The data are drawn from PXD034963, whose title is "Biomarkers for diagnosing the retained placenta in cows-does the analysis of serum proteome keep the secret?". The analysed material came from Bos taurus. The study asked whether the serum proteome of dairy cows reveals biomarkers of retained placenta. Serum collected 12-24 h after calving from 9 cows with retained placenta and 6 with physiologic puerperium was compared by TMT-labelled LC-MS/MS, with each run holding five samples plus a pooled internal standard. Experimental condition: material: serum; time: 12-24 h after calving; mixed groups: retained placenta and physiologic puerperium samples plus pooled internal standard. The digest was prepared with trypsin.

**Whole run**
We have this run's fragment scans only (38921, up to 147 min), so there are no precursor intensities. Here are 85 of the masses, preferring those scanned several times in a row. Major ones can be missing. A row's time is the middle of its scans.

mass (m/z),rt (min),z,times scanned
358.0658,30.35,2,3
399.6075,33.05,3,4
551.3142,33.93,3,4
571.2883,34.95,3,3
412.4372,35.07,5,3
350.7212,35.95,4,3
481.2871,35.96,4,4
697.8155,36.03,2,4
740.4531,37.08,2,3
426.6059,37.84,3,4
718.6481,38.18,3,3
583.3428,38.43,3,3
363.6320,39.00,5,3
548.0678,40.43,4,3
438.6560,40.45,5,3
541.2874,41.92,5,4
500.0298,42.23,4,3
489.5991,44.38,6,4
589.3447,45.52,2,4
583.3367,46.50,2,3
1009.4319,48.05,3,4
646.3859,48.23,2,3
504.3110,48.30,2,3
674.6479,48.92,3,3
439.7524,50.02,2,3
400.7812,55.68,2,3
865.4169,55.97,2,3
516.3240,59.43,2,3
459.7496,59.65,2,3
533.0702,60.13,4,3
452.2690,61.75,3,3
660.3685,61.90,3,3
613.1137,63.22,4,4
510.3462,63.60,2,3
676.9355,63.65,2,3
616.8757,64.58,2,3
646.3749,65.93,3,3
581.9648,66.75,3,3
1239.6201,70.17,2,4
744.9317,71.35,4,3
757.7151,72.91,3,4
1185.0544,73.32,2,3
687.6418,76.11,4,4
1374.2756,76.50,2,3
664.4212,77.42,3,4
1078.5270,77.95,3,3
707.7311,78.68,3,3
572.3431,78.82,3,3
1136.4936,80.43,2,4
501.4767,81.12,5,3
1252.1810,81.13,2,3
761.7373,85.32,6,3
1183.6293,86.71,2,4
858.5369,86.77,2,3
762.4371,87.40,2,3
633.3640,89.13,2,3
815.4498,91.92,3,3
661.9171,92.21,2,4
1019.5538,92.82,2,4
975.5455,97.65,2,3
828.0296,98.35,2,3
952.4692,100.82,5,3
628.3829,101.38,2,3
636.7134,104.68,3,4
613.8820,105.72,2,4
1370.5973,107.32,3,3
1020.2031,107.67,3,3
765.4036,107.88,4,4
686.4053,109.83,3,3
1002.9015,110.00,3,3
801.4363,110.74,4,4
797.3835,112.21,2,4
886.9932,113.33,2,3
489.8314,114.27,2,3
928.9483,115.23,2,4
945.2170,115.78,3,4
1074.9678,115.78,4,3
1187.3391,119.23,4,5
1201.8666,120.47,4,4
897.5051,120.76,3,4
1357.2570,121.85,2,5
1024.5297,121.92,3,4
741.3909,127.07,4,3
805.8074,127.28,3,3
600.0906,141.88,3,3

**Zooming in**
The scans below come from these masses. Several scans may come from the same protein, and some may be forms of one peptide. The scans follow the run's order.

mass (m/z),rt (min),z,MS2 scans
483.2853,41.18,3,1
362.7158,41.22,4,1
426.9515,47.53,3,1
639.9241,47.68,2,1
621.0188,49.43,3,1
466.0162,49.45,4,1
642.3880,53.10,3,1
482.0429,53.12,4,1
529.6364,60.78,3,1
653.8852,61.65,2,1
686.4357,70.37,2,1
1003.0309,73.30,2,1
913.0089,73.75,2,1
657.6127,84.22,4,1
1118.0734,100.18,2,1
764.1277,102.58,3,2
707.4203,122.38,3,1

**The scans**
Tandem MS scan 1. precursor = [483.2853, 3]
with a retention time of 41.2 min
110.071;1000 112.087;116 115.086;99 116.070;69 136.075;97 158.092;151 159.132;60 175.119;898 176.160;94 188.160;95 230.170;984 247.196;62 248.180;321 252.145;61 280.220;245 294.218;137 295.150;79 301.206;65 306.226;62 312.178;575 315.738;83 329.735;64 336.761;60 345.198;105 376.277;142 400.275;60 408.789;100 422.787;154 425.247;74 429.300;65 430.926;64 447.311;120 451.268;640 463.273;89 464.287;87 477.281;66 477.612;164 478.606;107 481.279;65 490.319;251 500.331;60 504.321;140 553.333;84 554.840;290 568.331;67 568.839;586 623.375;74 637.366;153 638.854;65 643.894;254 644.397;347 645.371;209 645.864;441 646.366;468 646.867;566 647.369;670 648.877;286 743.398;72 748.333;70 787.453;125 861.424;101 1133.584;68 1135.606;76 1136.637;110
Peptide: (+229.16)-K(+229.16)LGSYEHR, 0.99
Protein: Inter-alpha-trypsin inhibitor heavy chain 2 (ITIH2, A0AAA9RW75)
Labelled peaks: 175.119 = y1+ +R | 312.178 = y2+ +H | 748.333 = y6+ | 861.424 = y7+ +L | 294.218 = b1++ +(+229.16)-K(+229.16) | 422.787 = b4++ +LGS | 504.321 = b5++ +Y | 568.839 = b6++ +E | 637.366 = b7++ +H | 158.092 = y1-NH3+ | 295.150 = y2-NH3+ | 477.281 = parent-H2O+++ | 477.612 = parent-NH3+++ | 110.071 = immonium H | 112.087 = immonium R-NH3 | 136.075 = immonium Y | 230.170 = intact tag

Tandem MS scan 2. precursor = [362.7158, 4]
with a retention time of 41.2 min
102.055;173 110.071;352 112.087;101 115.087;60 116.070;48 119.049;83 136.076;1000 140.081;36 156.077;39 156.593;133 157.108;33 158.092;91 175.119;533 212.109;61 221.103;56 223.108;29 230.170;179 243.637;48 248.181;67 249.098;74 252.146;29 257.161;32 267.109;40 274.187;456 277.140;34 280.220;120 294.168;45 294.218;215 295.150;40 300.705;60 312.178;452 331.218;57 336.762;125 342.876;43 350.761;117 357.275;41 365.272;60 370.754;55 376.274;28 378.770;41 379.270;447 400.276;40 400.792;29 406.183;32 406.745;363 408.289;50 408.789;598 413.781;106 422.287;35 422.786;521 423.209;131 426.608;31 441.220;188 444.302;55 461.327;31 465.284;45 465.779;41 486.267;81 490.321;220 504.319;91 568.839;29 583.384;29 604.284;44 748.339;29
Same neutral mass as scan 1, in a different charge state and at about the same time. Shared peaks include that scan's b1++, b4++, b5++, b6++, y1+, y2+ and y6+.
Peptide: (+229.16)-K(+229.16)LGSYEHR, 0.99
Protein: Inter-alpha-trypsin inhibitor heavy chain 2 (ITIH2, A0AAA9RW75)
Labelled peaks: 175.119 = y1+ +R | 312.178 = y2+ +H | 156.593 = y2++ | 441.220 = y3+ +E | 604.284 = y4+ +Y | 748.339 = y6+ +GS | 294.218 = b1++ +(+229.16)-K(+229.16) | 350.761 = b2++ +L | 379.270 = b3++ +G | 422.786 = b4++ +S | 504.319 = b5++ +Y | 568.839 = b6++ +E | 157.108 = y1-H2O+ | 158.092 = y1-NH3+ | 294.168 = y2-H2O+ | 295.150 = y2-NH3+ | 423.209 = y3-H2O+ | 212.109 = y3-H2O++ | 370.754 = b3-NH3++ | 413.781 = b4-H2O++ | 249.098 = int. EH-H2O | 267.109 = int. EH | 102.055 = immonium E | 110.071 = immonium H | 112.087 = immonium R-NH3 | 136.076 = immonium Y | 230.170 = intact tag

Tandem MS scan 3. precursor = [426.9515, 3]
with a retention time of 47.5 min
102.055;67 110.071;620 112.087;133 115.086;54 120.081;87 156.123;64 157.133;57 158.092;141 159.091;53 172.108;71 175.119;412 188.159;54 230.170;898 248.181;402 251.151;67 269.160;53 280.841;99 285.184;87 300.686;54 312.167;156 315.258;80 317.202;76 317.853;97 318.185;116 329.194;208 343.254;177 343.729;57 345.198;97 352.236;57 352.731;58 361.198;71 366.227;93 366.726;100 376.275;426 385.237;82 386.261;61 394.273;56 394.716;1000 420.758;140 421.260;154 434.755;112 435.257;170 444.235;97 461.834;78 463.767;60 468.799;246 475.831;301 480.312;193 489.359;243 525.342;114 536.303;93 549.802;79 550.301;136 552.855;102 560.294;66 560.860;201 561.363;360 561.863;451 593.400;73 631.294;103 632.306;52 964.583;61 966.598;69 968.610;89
Peptide: (+229.16)-LHLK(+229.16)PGR, 0.99
Protein: Inter-alpha-trypsin inhibitor heavy chain 2 (ITIH2, A0AAA9RW75)
Labelled peaks: 175.119 = y1+ +R | 329.194 = y3+ +PG | 343.729 = y4++ +K(+229.16) | 468.799 = y6++ +HL | 343.254 = b1+ +(+229.16)-L | 480.312 = b2+ +H | 593.400 = b3+ +L | 475.831 = b4++ +K(+229.16) | 158.092 = y1-NH3+ | 312.167 = y3-NH3+ | 315.258 = a1+ | 110.071 = immonium H | 112.087 = immonium R-NH3 | 230.170 = intact tag

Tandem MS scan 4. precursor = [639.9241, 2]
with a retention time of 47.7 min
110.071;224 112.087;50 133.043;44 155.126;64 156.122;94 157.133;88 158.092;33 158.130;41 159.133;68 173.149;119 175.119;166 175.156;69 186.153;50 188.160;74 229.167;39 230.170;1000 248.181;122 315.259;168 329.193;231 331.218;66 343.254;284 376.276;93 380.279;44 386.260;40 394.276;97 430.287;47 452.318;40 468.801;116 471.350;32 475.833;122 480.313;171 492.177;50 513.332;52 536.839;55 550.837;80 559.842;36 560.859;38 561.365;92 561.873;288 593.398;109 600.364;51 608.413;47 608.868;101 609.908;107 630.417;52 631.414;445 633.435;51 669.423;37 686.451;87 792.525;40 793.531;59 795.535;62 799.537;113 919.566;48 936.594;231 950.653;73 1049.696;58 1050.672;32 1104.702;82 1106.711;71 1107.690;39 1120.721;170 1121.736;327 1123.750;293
Same neutral mass as scan 3, in a different charge state and at about the same time. The peaks in common include scan 3's b1+, b2+, b3+, b4++, y1+, y3+ and y6++.
Peptide: (+229.16)-LHLK(+229.16)PGR, 0.95
Protein: Inter-alpha-trypsin inhibitor heavy chain 2 (ITIH2, A0AAA9RW75)
Labelled peaks: 175.119 = y1+ +R | 329.193 = y3+ +PG | 686.451 = y4+ +K(+229.16) | 799.537 = y5+ +L | 936.594 = y6+ +H | 468.801 = y6++ | 343.254 = b1+ +(+229.16)-L | 480.313 = b2+ +H | 593.398 = b3+ +L | 950.653 = b4+ +K(+229.16) | 475.833 = b4++ | 158.092 = y1-NH3+ | 669.423 = y4-NH3+ | 919.566 = y6-NH3+ | 315.259 = a1+ | 452.318 = a2+ | 631.414 = parent-NH3++ | 110.071 = immonium H | 112.087 = immonium R-NH3 | 230.170 = intact tag

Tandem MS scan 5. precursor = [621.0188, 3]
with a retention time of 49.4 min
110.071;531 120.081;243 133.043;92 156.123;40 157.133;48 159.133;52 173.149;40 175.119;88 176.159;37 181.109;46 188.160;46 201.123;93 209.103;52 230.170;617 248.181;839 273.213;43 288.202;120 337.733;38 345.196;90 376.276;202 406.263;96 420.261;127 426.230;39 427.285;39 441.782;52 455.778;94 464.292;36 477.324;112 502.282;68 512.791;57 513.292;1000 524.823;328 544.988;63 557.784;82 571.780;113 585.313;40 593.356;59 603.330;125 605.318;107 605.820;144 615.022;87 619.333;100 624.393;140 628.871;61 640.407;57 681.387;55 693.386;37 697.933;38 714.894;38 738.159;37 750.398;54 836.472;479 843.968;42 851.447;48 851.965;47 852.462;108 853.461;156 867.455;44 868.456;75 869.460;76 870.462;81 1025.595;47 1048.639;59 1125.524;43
Peptide: (+229.16)-DK(+229.16)HADPDFTK(+229.16), 0.99
Protein: Inter-alpha-trypsin inhibitor heavy chain 2 (ITIH2, A0AAA9RW75)
Labelled peaks: 376.276 = y1+ +K(+229.16) | 477.324 = y2+ +T | 624.393 = y3+ +F | 836.472 = y5+ +PD | 345.196 = b1+ +(+229.16)-D | 420.261 = b3++ +K(+229.16)H | 455.778 = b4++ +A | 513.292 = b5++ +D | 619.333 = b7++ +PD | 615.022 = parent-H2O+++ | 181.109 = int. HA-CO | 209.103 = int. HA | 681.387 = int. K(+229.16)HAD | 110.071 = immonium H | 120.081 = immonium F | 230.170 = intact tag

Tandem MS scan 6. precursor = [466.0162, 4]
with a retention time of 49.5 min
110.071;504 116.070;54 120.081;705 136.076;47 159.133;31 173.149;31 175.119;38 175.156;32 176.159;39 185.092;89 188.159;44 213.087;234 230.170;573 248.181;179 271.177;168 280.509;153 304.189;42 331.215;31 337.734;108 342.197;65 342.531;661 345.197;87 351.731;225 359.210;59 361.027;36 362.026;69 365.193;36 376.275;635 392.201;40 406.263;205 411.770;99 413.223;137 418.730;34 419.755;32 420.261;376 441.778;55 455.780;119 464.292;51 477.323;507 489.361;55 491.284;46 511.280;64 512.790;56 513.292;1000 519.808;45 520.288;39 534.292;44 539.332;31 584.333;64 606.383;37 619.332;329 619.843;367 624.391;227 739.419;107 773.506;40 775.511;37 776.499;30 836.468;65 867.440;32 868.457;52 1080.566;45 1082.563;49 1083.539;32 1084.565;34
The same neutral mass as scan 5, at another charge and at about the same time. The peaks in common include that scan's b3++, b4++, b5++, b7++, y1+, y2+, y3+ and y5+.
Peptide: (+229.16)-DK(+229.16)HADPDFTK(+229.16), 0.99
Protein: Inter-alpha-trypsin inhibitor heavy chain 2 (ITIH2, A0AAA9RW75)
Labelled peaks: 376.275 = y1+ +K(+229.16) | 477.323 = y2+ +T | 624.391 = y3+ +F | 739.419 = y4+ +D | 836.468 = y5+ +P | 345.197 = b1+ +(+229.16)-D | 351.731 = b2++ +K(+229.16) | 420.261 = b3++ +H | 280.509 = b3+++ | 455.780 = b4++ +A | 304.189 = b4+++ | 513.292 = b5++ +D | 342.531 = b5+++ | 619.332 = b7++ +PD | 413.223 = b7+++ | 606.383 = y3-H2O+ | 185.092 = int. DP-CO | 213.087 = int. DP | 110.071 = immonium H | 120.081 = immonium F | 230.170 = intact tag

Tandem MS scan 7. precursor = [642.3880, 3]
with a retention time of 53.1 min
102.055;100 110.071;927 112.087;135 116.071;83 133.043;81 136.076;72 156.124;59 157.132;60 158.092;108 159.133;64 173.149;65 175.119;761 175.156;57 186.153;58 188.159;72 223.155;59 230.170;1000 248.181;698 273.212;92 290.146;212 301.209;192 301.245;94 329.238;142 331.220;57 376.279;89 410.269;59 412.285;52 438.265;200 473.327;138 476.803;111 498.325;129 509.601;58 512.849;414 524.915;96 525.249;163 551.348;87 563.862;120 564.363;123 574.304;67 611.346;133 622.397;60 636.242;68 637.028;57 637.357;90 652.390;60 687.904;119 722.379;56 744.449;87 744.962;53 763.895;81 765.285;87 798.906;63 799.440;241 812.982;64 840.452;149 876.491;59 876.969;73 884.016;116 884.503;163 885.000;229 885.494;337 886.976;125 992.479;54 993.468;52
Peptide: (+229.16)-AHIAFK(+229.16)PTVAQQR, 0.99
Protein: Inter-alpha-trypsin inhibitor heavy chain 2 (ITIH2, A0AAA9RW75)
Labelled peaks: 175.119 = y1+ +R | 799.440 = y7+ | 652.390 = y9++ +FK(+229.16) | 687.904 = y10++ +A | 744.449 = y11++ +I | 812.982 = y12++ +H | 301.209 = b1+ +(+229.16)-A | 438.265 = b2+ +H | 551.348 = b3+ +I | 622.397 = b4+ +A | 563.862 = b6++ +FK(+229.16) | 158.092 = y1-NH3+ | 273.212 = a1+ | 410.269 = a2+ | 110.071 = immonium H | 112.087 = immonium R-NH3 | 230.170 = intact tag | 564.363 = b6++ iso1

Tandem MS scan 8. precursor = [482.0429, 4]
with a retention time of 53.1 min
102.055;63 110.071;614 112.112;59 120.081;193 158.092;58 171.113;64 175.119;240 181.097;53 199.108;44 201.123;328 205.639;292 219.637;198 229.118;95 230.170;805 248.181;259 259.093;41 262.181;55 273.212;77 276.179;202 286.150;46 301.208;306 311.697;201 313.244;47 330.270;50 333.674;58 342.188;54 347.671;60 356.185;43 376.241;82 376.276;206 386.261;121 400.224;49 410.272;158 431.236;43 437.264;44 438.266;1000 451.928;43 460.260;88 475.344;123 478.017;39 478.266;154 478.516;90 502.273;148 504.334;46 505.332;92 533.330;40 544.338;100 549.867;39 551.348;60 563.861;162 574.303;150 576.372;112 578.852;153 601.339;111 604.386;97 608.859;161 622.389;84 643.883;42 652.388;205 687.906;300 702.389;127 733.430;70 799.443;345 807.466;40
The same neutral mass as scan 7, in a different charge state and at about the same time. Recurring here: that scan's b2+, b3+, b4+, b6++, y1+, y7+, y9++ and y10++.
Peptide: (+229.16)-AHIAFK(+229.16)PTVAQQR, 0.99
Protein: Inter-alpha-trypsin inhibitor heavy chain 2 (ITIH2, A0AAA9RW75)
Labelled peaks: 175.119 = y1+ +R | 431.236 = y3+ +QQ | 502.273 = y4+ +A | 601.339 = y5+ +V | 702.389 = y6+ +T | 799.443 = y7+ +P | 400.224 = y7++ | 578.852 = y8++ +K(+229.16) | 652.388 = y9++ +F | 687.906 = y10++ +A | 301.208 = b1+ +(+229.16)-A | 438.266 = b2+ +H | 219.637 = b2++ | 551.348 = b3+ +I | 276.179 = b3++ | 622.389 = b4+ +A | 311.697 = b4++ | 563.861 = b6++ +FK(+229.16) | 376.241 = b6+++ | 158.092 = y1-NH3+ | 286.150 = y2-NH3+ | 273.212 = a1+ | 410.272 = a2+ | 171.113 = int. VA | 181.097 = int. PT-H2O | 199.108 = int. PT | 201.123 = int. TV | 505.332 = int. FK(+229.16) | 576.372 = int. AFK(+229.16) | 110.071 = immonium H | 120.081 = immonium F | 230.170 = intact tag

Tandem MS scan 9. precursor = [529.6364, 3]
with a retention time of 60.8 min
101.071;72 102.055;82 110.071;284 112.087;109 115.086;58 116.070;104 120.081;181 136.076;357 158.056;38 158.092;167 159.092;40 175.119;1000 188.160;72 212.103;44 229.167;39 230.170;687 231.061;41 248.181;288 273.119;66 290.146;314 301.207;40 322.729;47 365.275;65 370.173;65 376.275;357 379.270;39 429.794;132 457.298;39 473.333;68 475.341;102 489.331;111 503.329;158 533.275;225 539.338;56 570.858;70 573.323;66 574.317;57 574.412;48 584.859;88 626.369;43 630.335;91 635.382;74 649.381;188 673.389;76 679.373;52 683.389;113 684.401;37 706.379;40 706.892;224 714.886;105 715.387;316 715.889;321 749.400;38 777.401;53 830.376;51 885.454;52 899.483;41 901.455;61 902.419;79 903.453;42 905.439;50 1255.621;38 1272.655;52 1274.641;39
Peptide: (+229.16)-GK(+229.16)ITFYEDR, 0.99
Protein: Gamma-crystallin A (CRYGA, P02527) (or a close relative)
Labelled peaks: 175.119 = y1+ +R | 290.146 = y2+ +D | 322.729 = b2++ +(+229.16)-GK(+229.16) | 379.270 = b3++ +I | 429.794 = b4++ +T | 503.329 = b5++ +F | 584.859 = b6++ +Y | 649.381 = b7++ +E | 706.892 = b8++ +D | 158.092 = y1-NH3+ | 273.119 = y2-NH3+ | 102.055 = immonium E | 112.087 = immonium R-NH3 | 120.081 = immonium F | 136.076 = immonium Y | 230.170 = intact tag

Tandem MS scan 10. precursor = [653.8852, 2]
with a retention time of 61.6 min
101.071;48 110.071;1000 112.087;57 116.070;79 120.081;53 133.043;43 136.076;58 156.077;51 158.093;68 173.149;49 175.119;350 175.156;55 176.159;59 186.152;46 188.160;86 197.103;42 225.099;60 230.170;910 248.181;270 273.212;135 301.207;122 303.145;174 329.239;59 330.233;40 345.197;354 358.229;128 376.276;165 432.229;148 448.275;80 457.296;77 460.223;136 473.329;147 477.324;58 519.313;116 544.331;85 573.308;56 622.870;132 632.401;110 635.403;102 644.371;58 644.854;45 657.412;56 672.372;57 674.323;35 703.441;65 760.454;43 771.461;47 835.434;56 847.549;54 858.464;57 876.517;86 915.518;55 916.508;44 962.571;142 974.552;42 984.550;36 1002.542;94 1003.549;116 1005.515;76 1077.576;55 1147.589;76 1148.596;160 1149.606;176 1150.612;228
Peptide: (+229.16)-N(+0.98)DLVSATK(+229.16), 0.99
Protein: Inter-alpha-trypsin inhibitor heavy chain 2 (ITIH2, A0AAA9RW75)
Labelled peaks: 376.276 = y1+ +K(+229.16) | 477.324 = y2+ +T | 847.549 = y6+ | 962.571 = y7+ +D | 345.197 = b1+ +(+229.16)-N(+0.98) | 460.223 = b2+ +D | 573.308 = b3+ +L | 672.372 = b4+ +V | 432.229 = a2+ | 230.170 = intact tag

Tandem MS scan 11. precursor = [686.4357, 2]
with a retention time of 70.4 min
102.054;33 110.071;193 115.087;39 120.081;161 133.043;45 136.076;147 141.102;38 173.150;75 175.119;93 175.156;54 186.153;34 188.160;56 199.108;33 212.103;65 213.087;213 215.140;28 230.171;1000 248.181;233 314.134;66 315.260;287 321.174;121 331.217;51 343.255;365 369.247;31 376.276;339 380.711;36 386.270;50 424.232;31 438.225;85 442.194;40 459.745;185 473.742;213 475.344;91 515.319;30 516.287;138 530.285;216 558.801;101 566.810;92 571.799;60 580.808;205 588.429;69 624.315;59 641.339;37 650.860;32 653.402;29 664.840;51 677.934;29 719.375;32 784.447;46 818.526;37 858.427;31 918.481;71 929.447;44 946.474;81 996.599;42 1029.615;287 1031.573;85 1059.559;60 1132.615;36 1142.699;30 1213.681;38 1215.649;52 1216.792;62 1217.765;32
Peptide: (+229.16)-LPNTELVK(+229.16), 0.99
Protein: Ovarian and testicular apolipoprotein N (ApoN, Q68RU0)
Labelled peaks: 376.276 = y1+ +K(+229.16) | 475.344 = y2+ +V | 588.429 = y3+ +L | 818.526 = y5+ +TE | 1029.615 = y7+ +PN | 343.255 = b1+ +(+229.16)-L | 784.447 = b5+ | 996.599 = b7+ +LV | 315.260 = a1+ | 442.194 = int. PNTE | 102.054 = immonium E | 230.171 = intact tag

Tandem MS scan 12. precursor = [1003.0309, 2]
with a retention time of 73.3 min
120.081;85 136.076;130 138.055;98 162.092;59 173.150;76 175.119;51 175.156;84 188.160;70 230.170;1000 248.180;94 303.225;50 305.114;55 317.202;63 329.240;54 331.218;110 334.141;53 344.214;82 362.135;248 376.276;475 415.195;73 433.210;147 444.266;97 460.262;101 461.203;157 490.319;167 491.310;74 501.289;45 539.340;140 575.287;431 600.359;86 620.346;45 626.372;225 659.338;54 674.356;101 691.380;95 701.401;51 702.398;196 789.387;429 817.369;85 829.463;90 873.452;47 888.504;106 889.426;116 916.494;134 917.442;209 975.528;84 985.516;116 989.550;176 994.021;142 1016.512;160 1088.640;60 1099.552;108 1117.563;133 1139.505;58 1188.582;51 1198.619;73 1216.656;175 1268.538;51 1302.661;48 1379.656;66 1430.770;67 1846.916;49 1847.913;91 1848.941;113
Peptide: (+229.16)-TEDVDQVTVYSYK(+229.16), 0.99
Protein: Inter-alpha-trypsin inhibitor heavy chain 2 (ITIH2, A0AAA9RW75)
Labelled peaks: 376.276 = y1+ +K(+229.16) | 539.340 = y2+ +Y | 626.372 = y3+ +S | 888.504 = y5+ +VY | 989.550 = y6+ +T | 1430.770 = y10+ | 331.218 = b1+ +(+229.16)-T | 460.262 = b2+ +E | 575.287 = b3+ +D | 674.356 = b4+ +V | 789.387 = b5+ +D | 917.442 = b6+ +Q | 1016.512 = b7+ +V | 1117.563 = b8+ +T | 1099.552 = b8-H2O+ | 1198.619 = b9-H2O+ | 303.225 = a1+ | 994.021 = parent-H2O++ | 136.076 = immonium Y | 230.170 = intact tag

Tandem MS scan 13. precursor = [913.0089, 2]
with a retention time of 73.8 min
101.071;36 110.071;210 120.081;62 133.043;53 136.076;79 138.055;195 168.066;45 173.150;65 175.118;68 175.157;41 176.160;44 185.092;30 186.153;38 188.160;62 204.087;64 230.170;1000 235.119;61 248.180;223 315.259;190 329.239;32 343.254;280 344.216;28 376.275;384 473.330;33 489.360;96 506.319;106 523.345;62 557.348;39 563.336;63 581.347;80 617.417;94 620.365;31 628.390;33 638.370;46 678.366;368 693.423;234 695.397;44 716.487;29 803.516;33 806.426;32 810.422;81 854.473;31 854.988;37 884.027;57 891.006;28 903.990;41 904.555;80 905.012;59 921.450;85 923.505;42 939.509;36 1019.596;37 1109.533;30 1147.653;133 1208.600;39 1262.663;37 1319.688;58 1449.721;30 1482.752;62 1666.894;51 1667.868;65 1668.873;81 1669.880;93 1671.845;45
Peptide: (+229.16)-IYGN(+0.98)QDTSVQLK(+229.16), 0.99
Protein: Inter-alpha-trypsin inhibitor heavy chain 2 (ITIH2, A0AAA9RW75)
Labelled peaks: 376.275 = y1+ +K(+229.16) | 489.360 = y2+ +L | 617.417 = y3+ +Q | 716.487 = y4+ +V | 803.516 = y5+ +S | 904.555 = y6+ +T | 1019.596 = y7+ +D | 1147.653 = y8+ +Q | 1262.663 = y9+ +N(+0.98) | 1319.688 = y10+ +G | 1482.752 = y11+ +Y | 343.254 = b1+ +(+229.16)-I | 506.319 = b2+ +Y | 563.336 = b3+ +G | 678.366 = b4+ +N(+0.98) | 806.426 = b5+ +Q | 921.450 = b6+ +D | 1109.533 = b8+ +TS | 1208.600 = b9+ +V | 315.259 = a1+ | 903.990 = parent-H2O++ | 101.071 = immonium Q | 136.076 = immonium Y | 230.170 = intact tag

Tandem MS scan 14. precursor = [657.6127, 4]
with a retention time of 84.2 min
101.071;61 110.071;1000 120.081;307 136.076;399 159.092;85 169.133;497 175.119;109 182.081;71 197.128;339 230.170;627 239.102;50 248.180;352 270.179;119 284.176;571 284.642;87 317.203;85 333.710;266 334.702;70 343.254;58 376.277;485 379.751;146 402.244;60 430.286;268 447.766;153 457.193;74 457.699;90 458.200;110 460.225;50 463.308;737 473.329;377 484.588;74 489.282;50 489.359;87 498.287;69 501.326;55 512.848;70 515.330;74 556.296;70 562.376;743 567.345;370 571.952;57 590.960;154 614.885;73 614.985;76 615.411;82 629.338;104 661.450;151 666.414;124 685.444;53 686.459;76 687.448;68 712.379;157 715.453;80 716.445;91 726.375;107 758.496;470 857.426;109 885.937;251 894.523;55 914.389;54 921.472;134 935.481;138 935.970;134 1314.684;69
Peptide: (+229.16)-SLHVLDTFDGHFDGVPVVSK(+229.16), 0.99
Protein: Inter-alpha-trypsin inhibitor heavy chain 2 (ITIH2, A0AAA9RW75)
Labelled peaks: 376.277 = y1+ +K(+229.16) | 463.308 = y2+ +S | 562.376 = y3+ +V | 661.450 = y4+ +V | 758.496 = y5+ +P | 379.751 = y5++ | 317.203 = b1+ +(+229.16)-S | 430.286 = b2+ +L | 567.345 = b3+ +H | 284.176 = b3++ | 666.414 = b4+ +V | 333.710 = b4++ | 894.523 = b6+ +LD | 447.766 = b6++ | 498.287 = b7++ +T | 629.338 = b9++ +FD | 1314.684 = b10+ +G | 726.375 = b11++ +H | 484.588 = b11+++ | 857.426 = b13++ +FD | 571.952 = b13+++ | 885.937 = b14++ +G | 590.960 = b14+++ | 489.282 = b7-H2O++ | 169.133 = int. VP-CO | 197.128 = int. VP | 110.071 = immonium H | 120.081 = immonium F | 230.170 = intact tag

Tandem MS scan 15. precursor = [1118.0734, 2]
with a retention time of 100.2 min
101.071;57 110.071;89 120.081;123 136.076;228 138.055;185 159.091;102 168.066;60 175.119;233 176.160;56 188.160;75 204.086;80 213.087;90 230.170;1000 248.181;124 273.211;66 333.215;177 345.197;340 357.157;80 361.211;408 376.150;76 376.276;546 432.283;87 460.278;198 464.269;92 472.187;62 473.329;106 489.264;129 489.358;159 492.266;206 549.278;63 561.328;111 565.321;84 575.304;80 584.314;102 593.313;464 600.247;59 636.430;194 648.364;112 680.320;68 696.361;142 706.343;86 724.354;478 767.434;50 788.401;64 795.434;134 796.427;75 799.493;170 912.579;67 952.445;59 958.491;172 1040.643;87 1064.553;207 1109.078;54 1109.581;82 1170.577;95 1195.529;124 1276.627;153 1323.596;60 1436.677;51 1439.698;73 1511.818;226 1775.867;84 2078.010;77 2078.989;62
Peptide: (+229.16)-DFTMPMQDQLYFIK(+229.16), 0.90
Protein: Ovarian and testicular apolipoprotein N (ApoN, Q68RU0)
Labelled peaks: 376.276 = y1+ +K(+229.16) | 489.358 = y2+ +I | 636.430 = y3+ +F | 799.493 = y4+ +Y | 912.579 = y5+ +L | 1040.643 = y6+ +Q | 1511.818 = y10+ | 345.197 = b1+ +(+229.16)-D | 492.266 = b2+ +F | 593.313 = b3+ +T | 724.354 = b4+ +M | 952.445 = b6+ +PM | 1195.529 = b8+ +QD | 1323.596 = b9+ +Q | 1436.677 = b10+ +L | 575.304 = b3-H2O+ | 706.343 = b4-H2O+ | 464.269 = a2+ | 565.321 = a3+ | 696.361 = a4+ | 1109.078 = parent-H2O++ | 1109.581 = parent-NH3++ | 357.157 = int. PMQ | 472.187 = int. PMQD | 600.247 = int. PMQDQ | 101.071 = immonium Q | 120.081 = immonium F | 136.076 = immonium Y | 230.170 = intact tag

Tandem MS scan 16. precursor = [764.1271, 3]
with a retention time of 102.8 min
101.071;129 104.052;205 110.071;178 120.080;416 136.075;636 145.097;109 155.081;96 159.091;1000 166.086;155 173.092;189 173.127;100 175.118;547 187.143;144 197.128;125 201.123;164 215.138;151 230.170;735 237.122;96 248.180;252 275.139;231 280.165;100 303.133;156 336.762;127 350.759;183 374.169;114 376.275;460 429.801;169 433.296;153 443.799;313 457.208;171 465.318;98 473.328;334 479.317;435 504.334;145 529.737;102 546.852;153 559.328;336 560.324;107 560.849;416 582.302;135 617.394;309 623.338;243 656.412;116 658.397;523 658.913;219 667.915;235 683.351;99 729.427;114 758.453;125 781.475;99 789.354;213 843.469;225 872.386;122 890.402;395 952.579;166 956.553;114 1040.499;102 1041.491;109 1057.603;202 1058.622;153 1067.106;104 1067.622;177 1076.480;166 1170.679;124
Peptide: (+229.16)-K(+229.16)LWAYLTINQLLAER, 0.99
Protein: Inter-alpha-trypsin inhibitor heavy chain 2 (ITIH2, A0AAA9RW75)
Labelled peaks: 175.118 = y1+ +R | 729.427 = y6+ | 843.469 = y7+ +N | 956.553 = y8+ +I | 1057.603 = y9+ +T | 1170.679 = y10+ +L | 350.759 = b2++ +(+229.16)-K(+229.16)L | 443.799 = b3++ +W | 479.317 = b4++ +A | 560.849 = b5++ +Y | 617.394 = b6++ +L | 667.915 = b7++ +T | 781.475 = b9++ +IN | 1058.622 = b14++ | 658.913 = b7-H2O++ | 758.453 = parent-NH3+++ | 101.071 = immonium Q | 136.075 = immonium Y | 159.091 = immonium W | 230.170 = intact tag

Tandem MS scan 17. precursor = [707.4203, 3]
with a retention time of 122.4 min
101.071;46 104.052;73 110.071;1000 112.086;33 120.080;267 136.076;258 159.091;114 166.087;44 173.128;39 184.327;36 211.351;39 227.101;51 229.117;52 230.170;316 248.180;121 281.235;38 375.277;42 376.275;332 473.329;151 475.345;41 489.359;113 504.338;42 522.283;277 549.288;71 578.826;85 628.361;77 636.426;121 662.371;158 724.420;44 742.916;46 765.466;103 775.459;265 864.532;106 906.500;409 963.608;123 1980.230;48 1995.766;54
Peptide: (+229.16)-SMTILMHIVVEFIK(+229.16) selected as M+1, 0.99
Protein: Ovarian and testicular apolipoprotein N (ApoN, Q68RU0)
Labelled peaks: 376.275 = y1+ +K(+229.16) | 489.359 = y2+ +I | 636.426 = y3+ +F | 765.466 = y4+ +E | 864.532 = y5+ +V | 963.608 = y6+ +V | 549.288 = b3+ +(+229.16)-SMT | 662.371 = b4+ +I | 775.459 = b5+ +L | 906.500 = b6+ +M | 522.283 = b7++ +H | 578.826 = b8++ +I | 628.361 = b9++ +V | 229.117 = int. VE | 104.052 = immonium M | 110.071 = immonium H | 120.080 = immonium F | 230.170 = intact tag

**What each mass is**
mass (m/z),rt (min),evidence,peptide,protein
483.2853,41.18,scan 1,(+229.16)-K(+229.16)LGSYEHR,ITIH2
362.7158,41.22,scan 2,(+229.16)-K(+229.16)LGSYEHR,ITIH2
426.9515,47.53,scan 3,(+229.16)-LHLK(+229.16)PGR,ITIH2
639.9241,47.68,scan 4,(+229.16)-LHLK(+229.16)PGR,ITIH2
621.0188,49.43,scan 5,(+229.16)-DK(+229.16)HADPDFTK(+229.16),ITIH2
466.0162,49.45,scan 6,(+229.16)-DK(+229.16)HADPDFTK(+229.16),ITIH2
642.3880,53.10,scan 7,(+229.16)-AHIAFK(+229.16)PTVAQQR,ITIH2
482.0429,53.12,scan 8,(+229.16)-AHIAFK(+229.16)PTVAQQR,ITIH2
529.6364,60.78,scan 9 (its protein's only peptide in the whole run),(+229.16)-GK(+229.16)ITFYEDR,CRYGA (or a close relative) (rests on one peptide)
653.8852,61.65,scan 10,(+229.16)-N(+0.98)DLVSATK(+229.16),ITIH2
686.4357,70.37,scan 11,(+229.16)-LPNTELVK(+229.16),ApoN
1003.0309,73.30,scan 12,(+229.16)-TEDVDQVTVYSYK(+229.16),ITIH2
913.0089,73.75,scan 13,(+229.16)-IYGN(+0.98)QDTSVQLK(+229.16),ITIH2
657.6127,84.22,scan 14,(+229.16)-SLHVLDTFDGHFDGVPVVSK(+229.16),ITIH2
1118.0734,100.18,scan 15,(+229.16)-DFTMPMQDQLYFIK(+229.16),ApoN
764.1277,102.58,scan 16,(+229.16)-K(+229.16)LWAYLTINQLLAER,ITIH2
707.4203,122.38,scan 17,(+229.16)-SMTILMHIVVEFIK(+229.16) selected as M+1,ApoN

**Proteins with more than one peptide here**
- Scans 1, 2, 3, 4, 5, 6, 7, 8, 10, 12, 13, 14 and 16: 9 peptides of Inter-alpha-trypsin inhibitor heavy chain 2 (ITIH2, A0AAA9RW75). These scans cover residues 137-149, 263-277, 296-315, 320-332, 433-440, 549-560 and 645-669 of its 1019 residues.
- Scans 11, 15 and 17: 3 peptides of Ovarian and testicular apolipoprotein N (ApoN, Q68RU0). These scans cover residues 180-187, 223-236 and 238-251 of its 259 residues.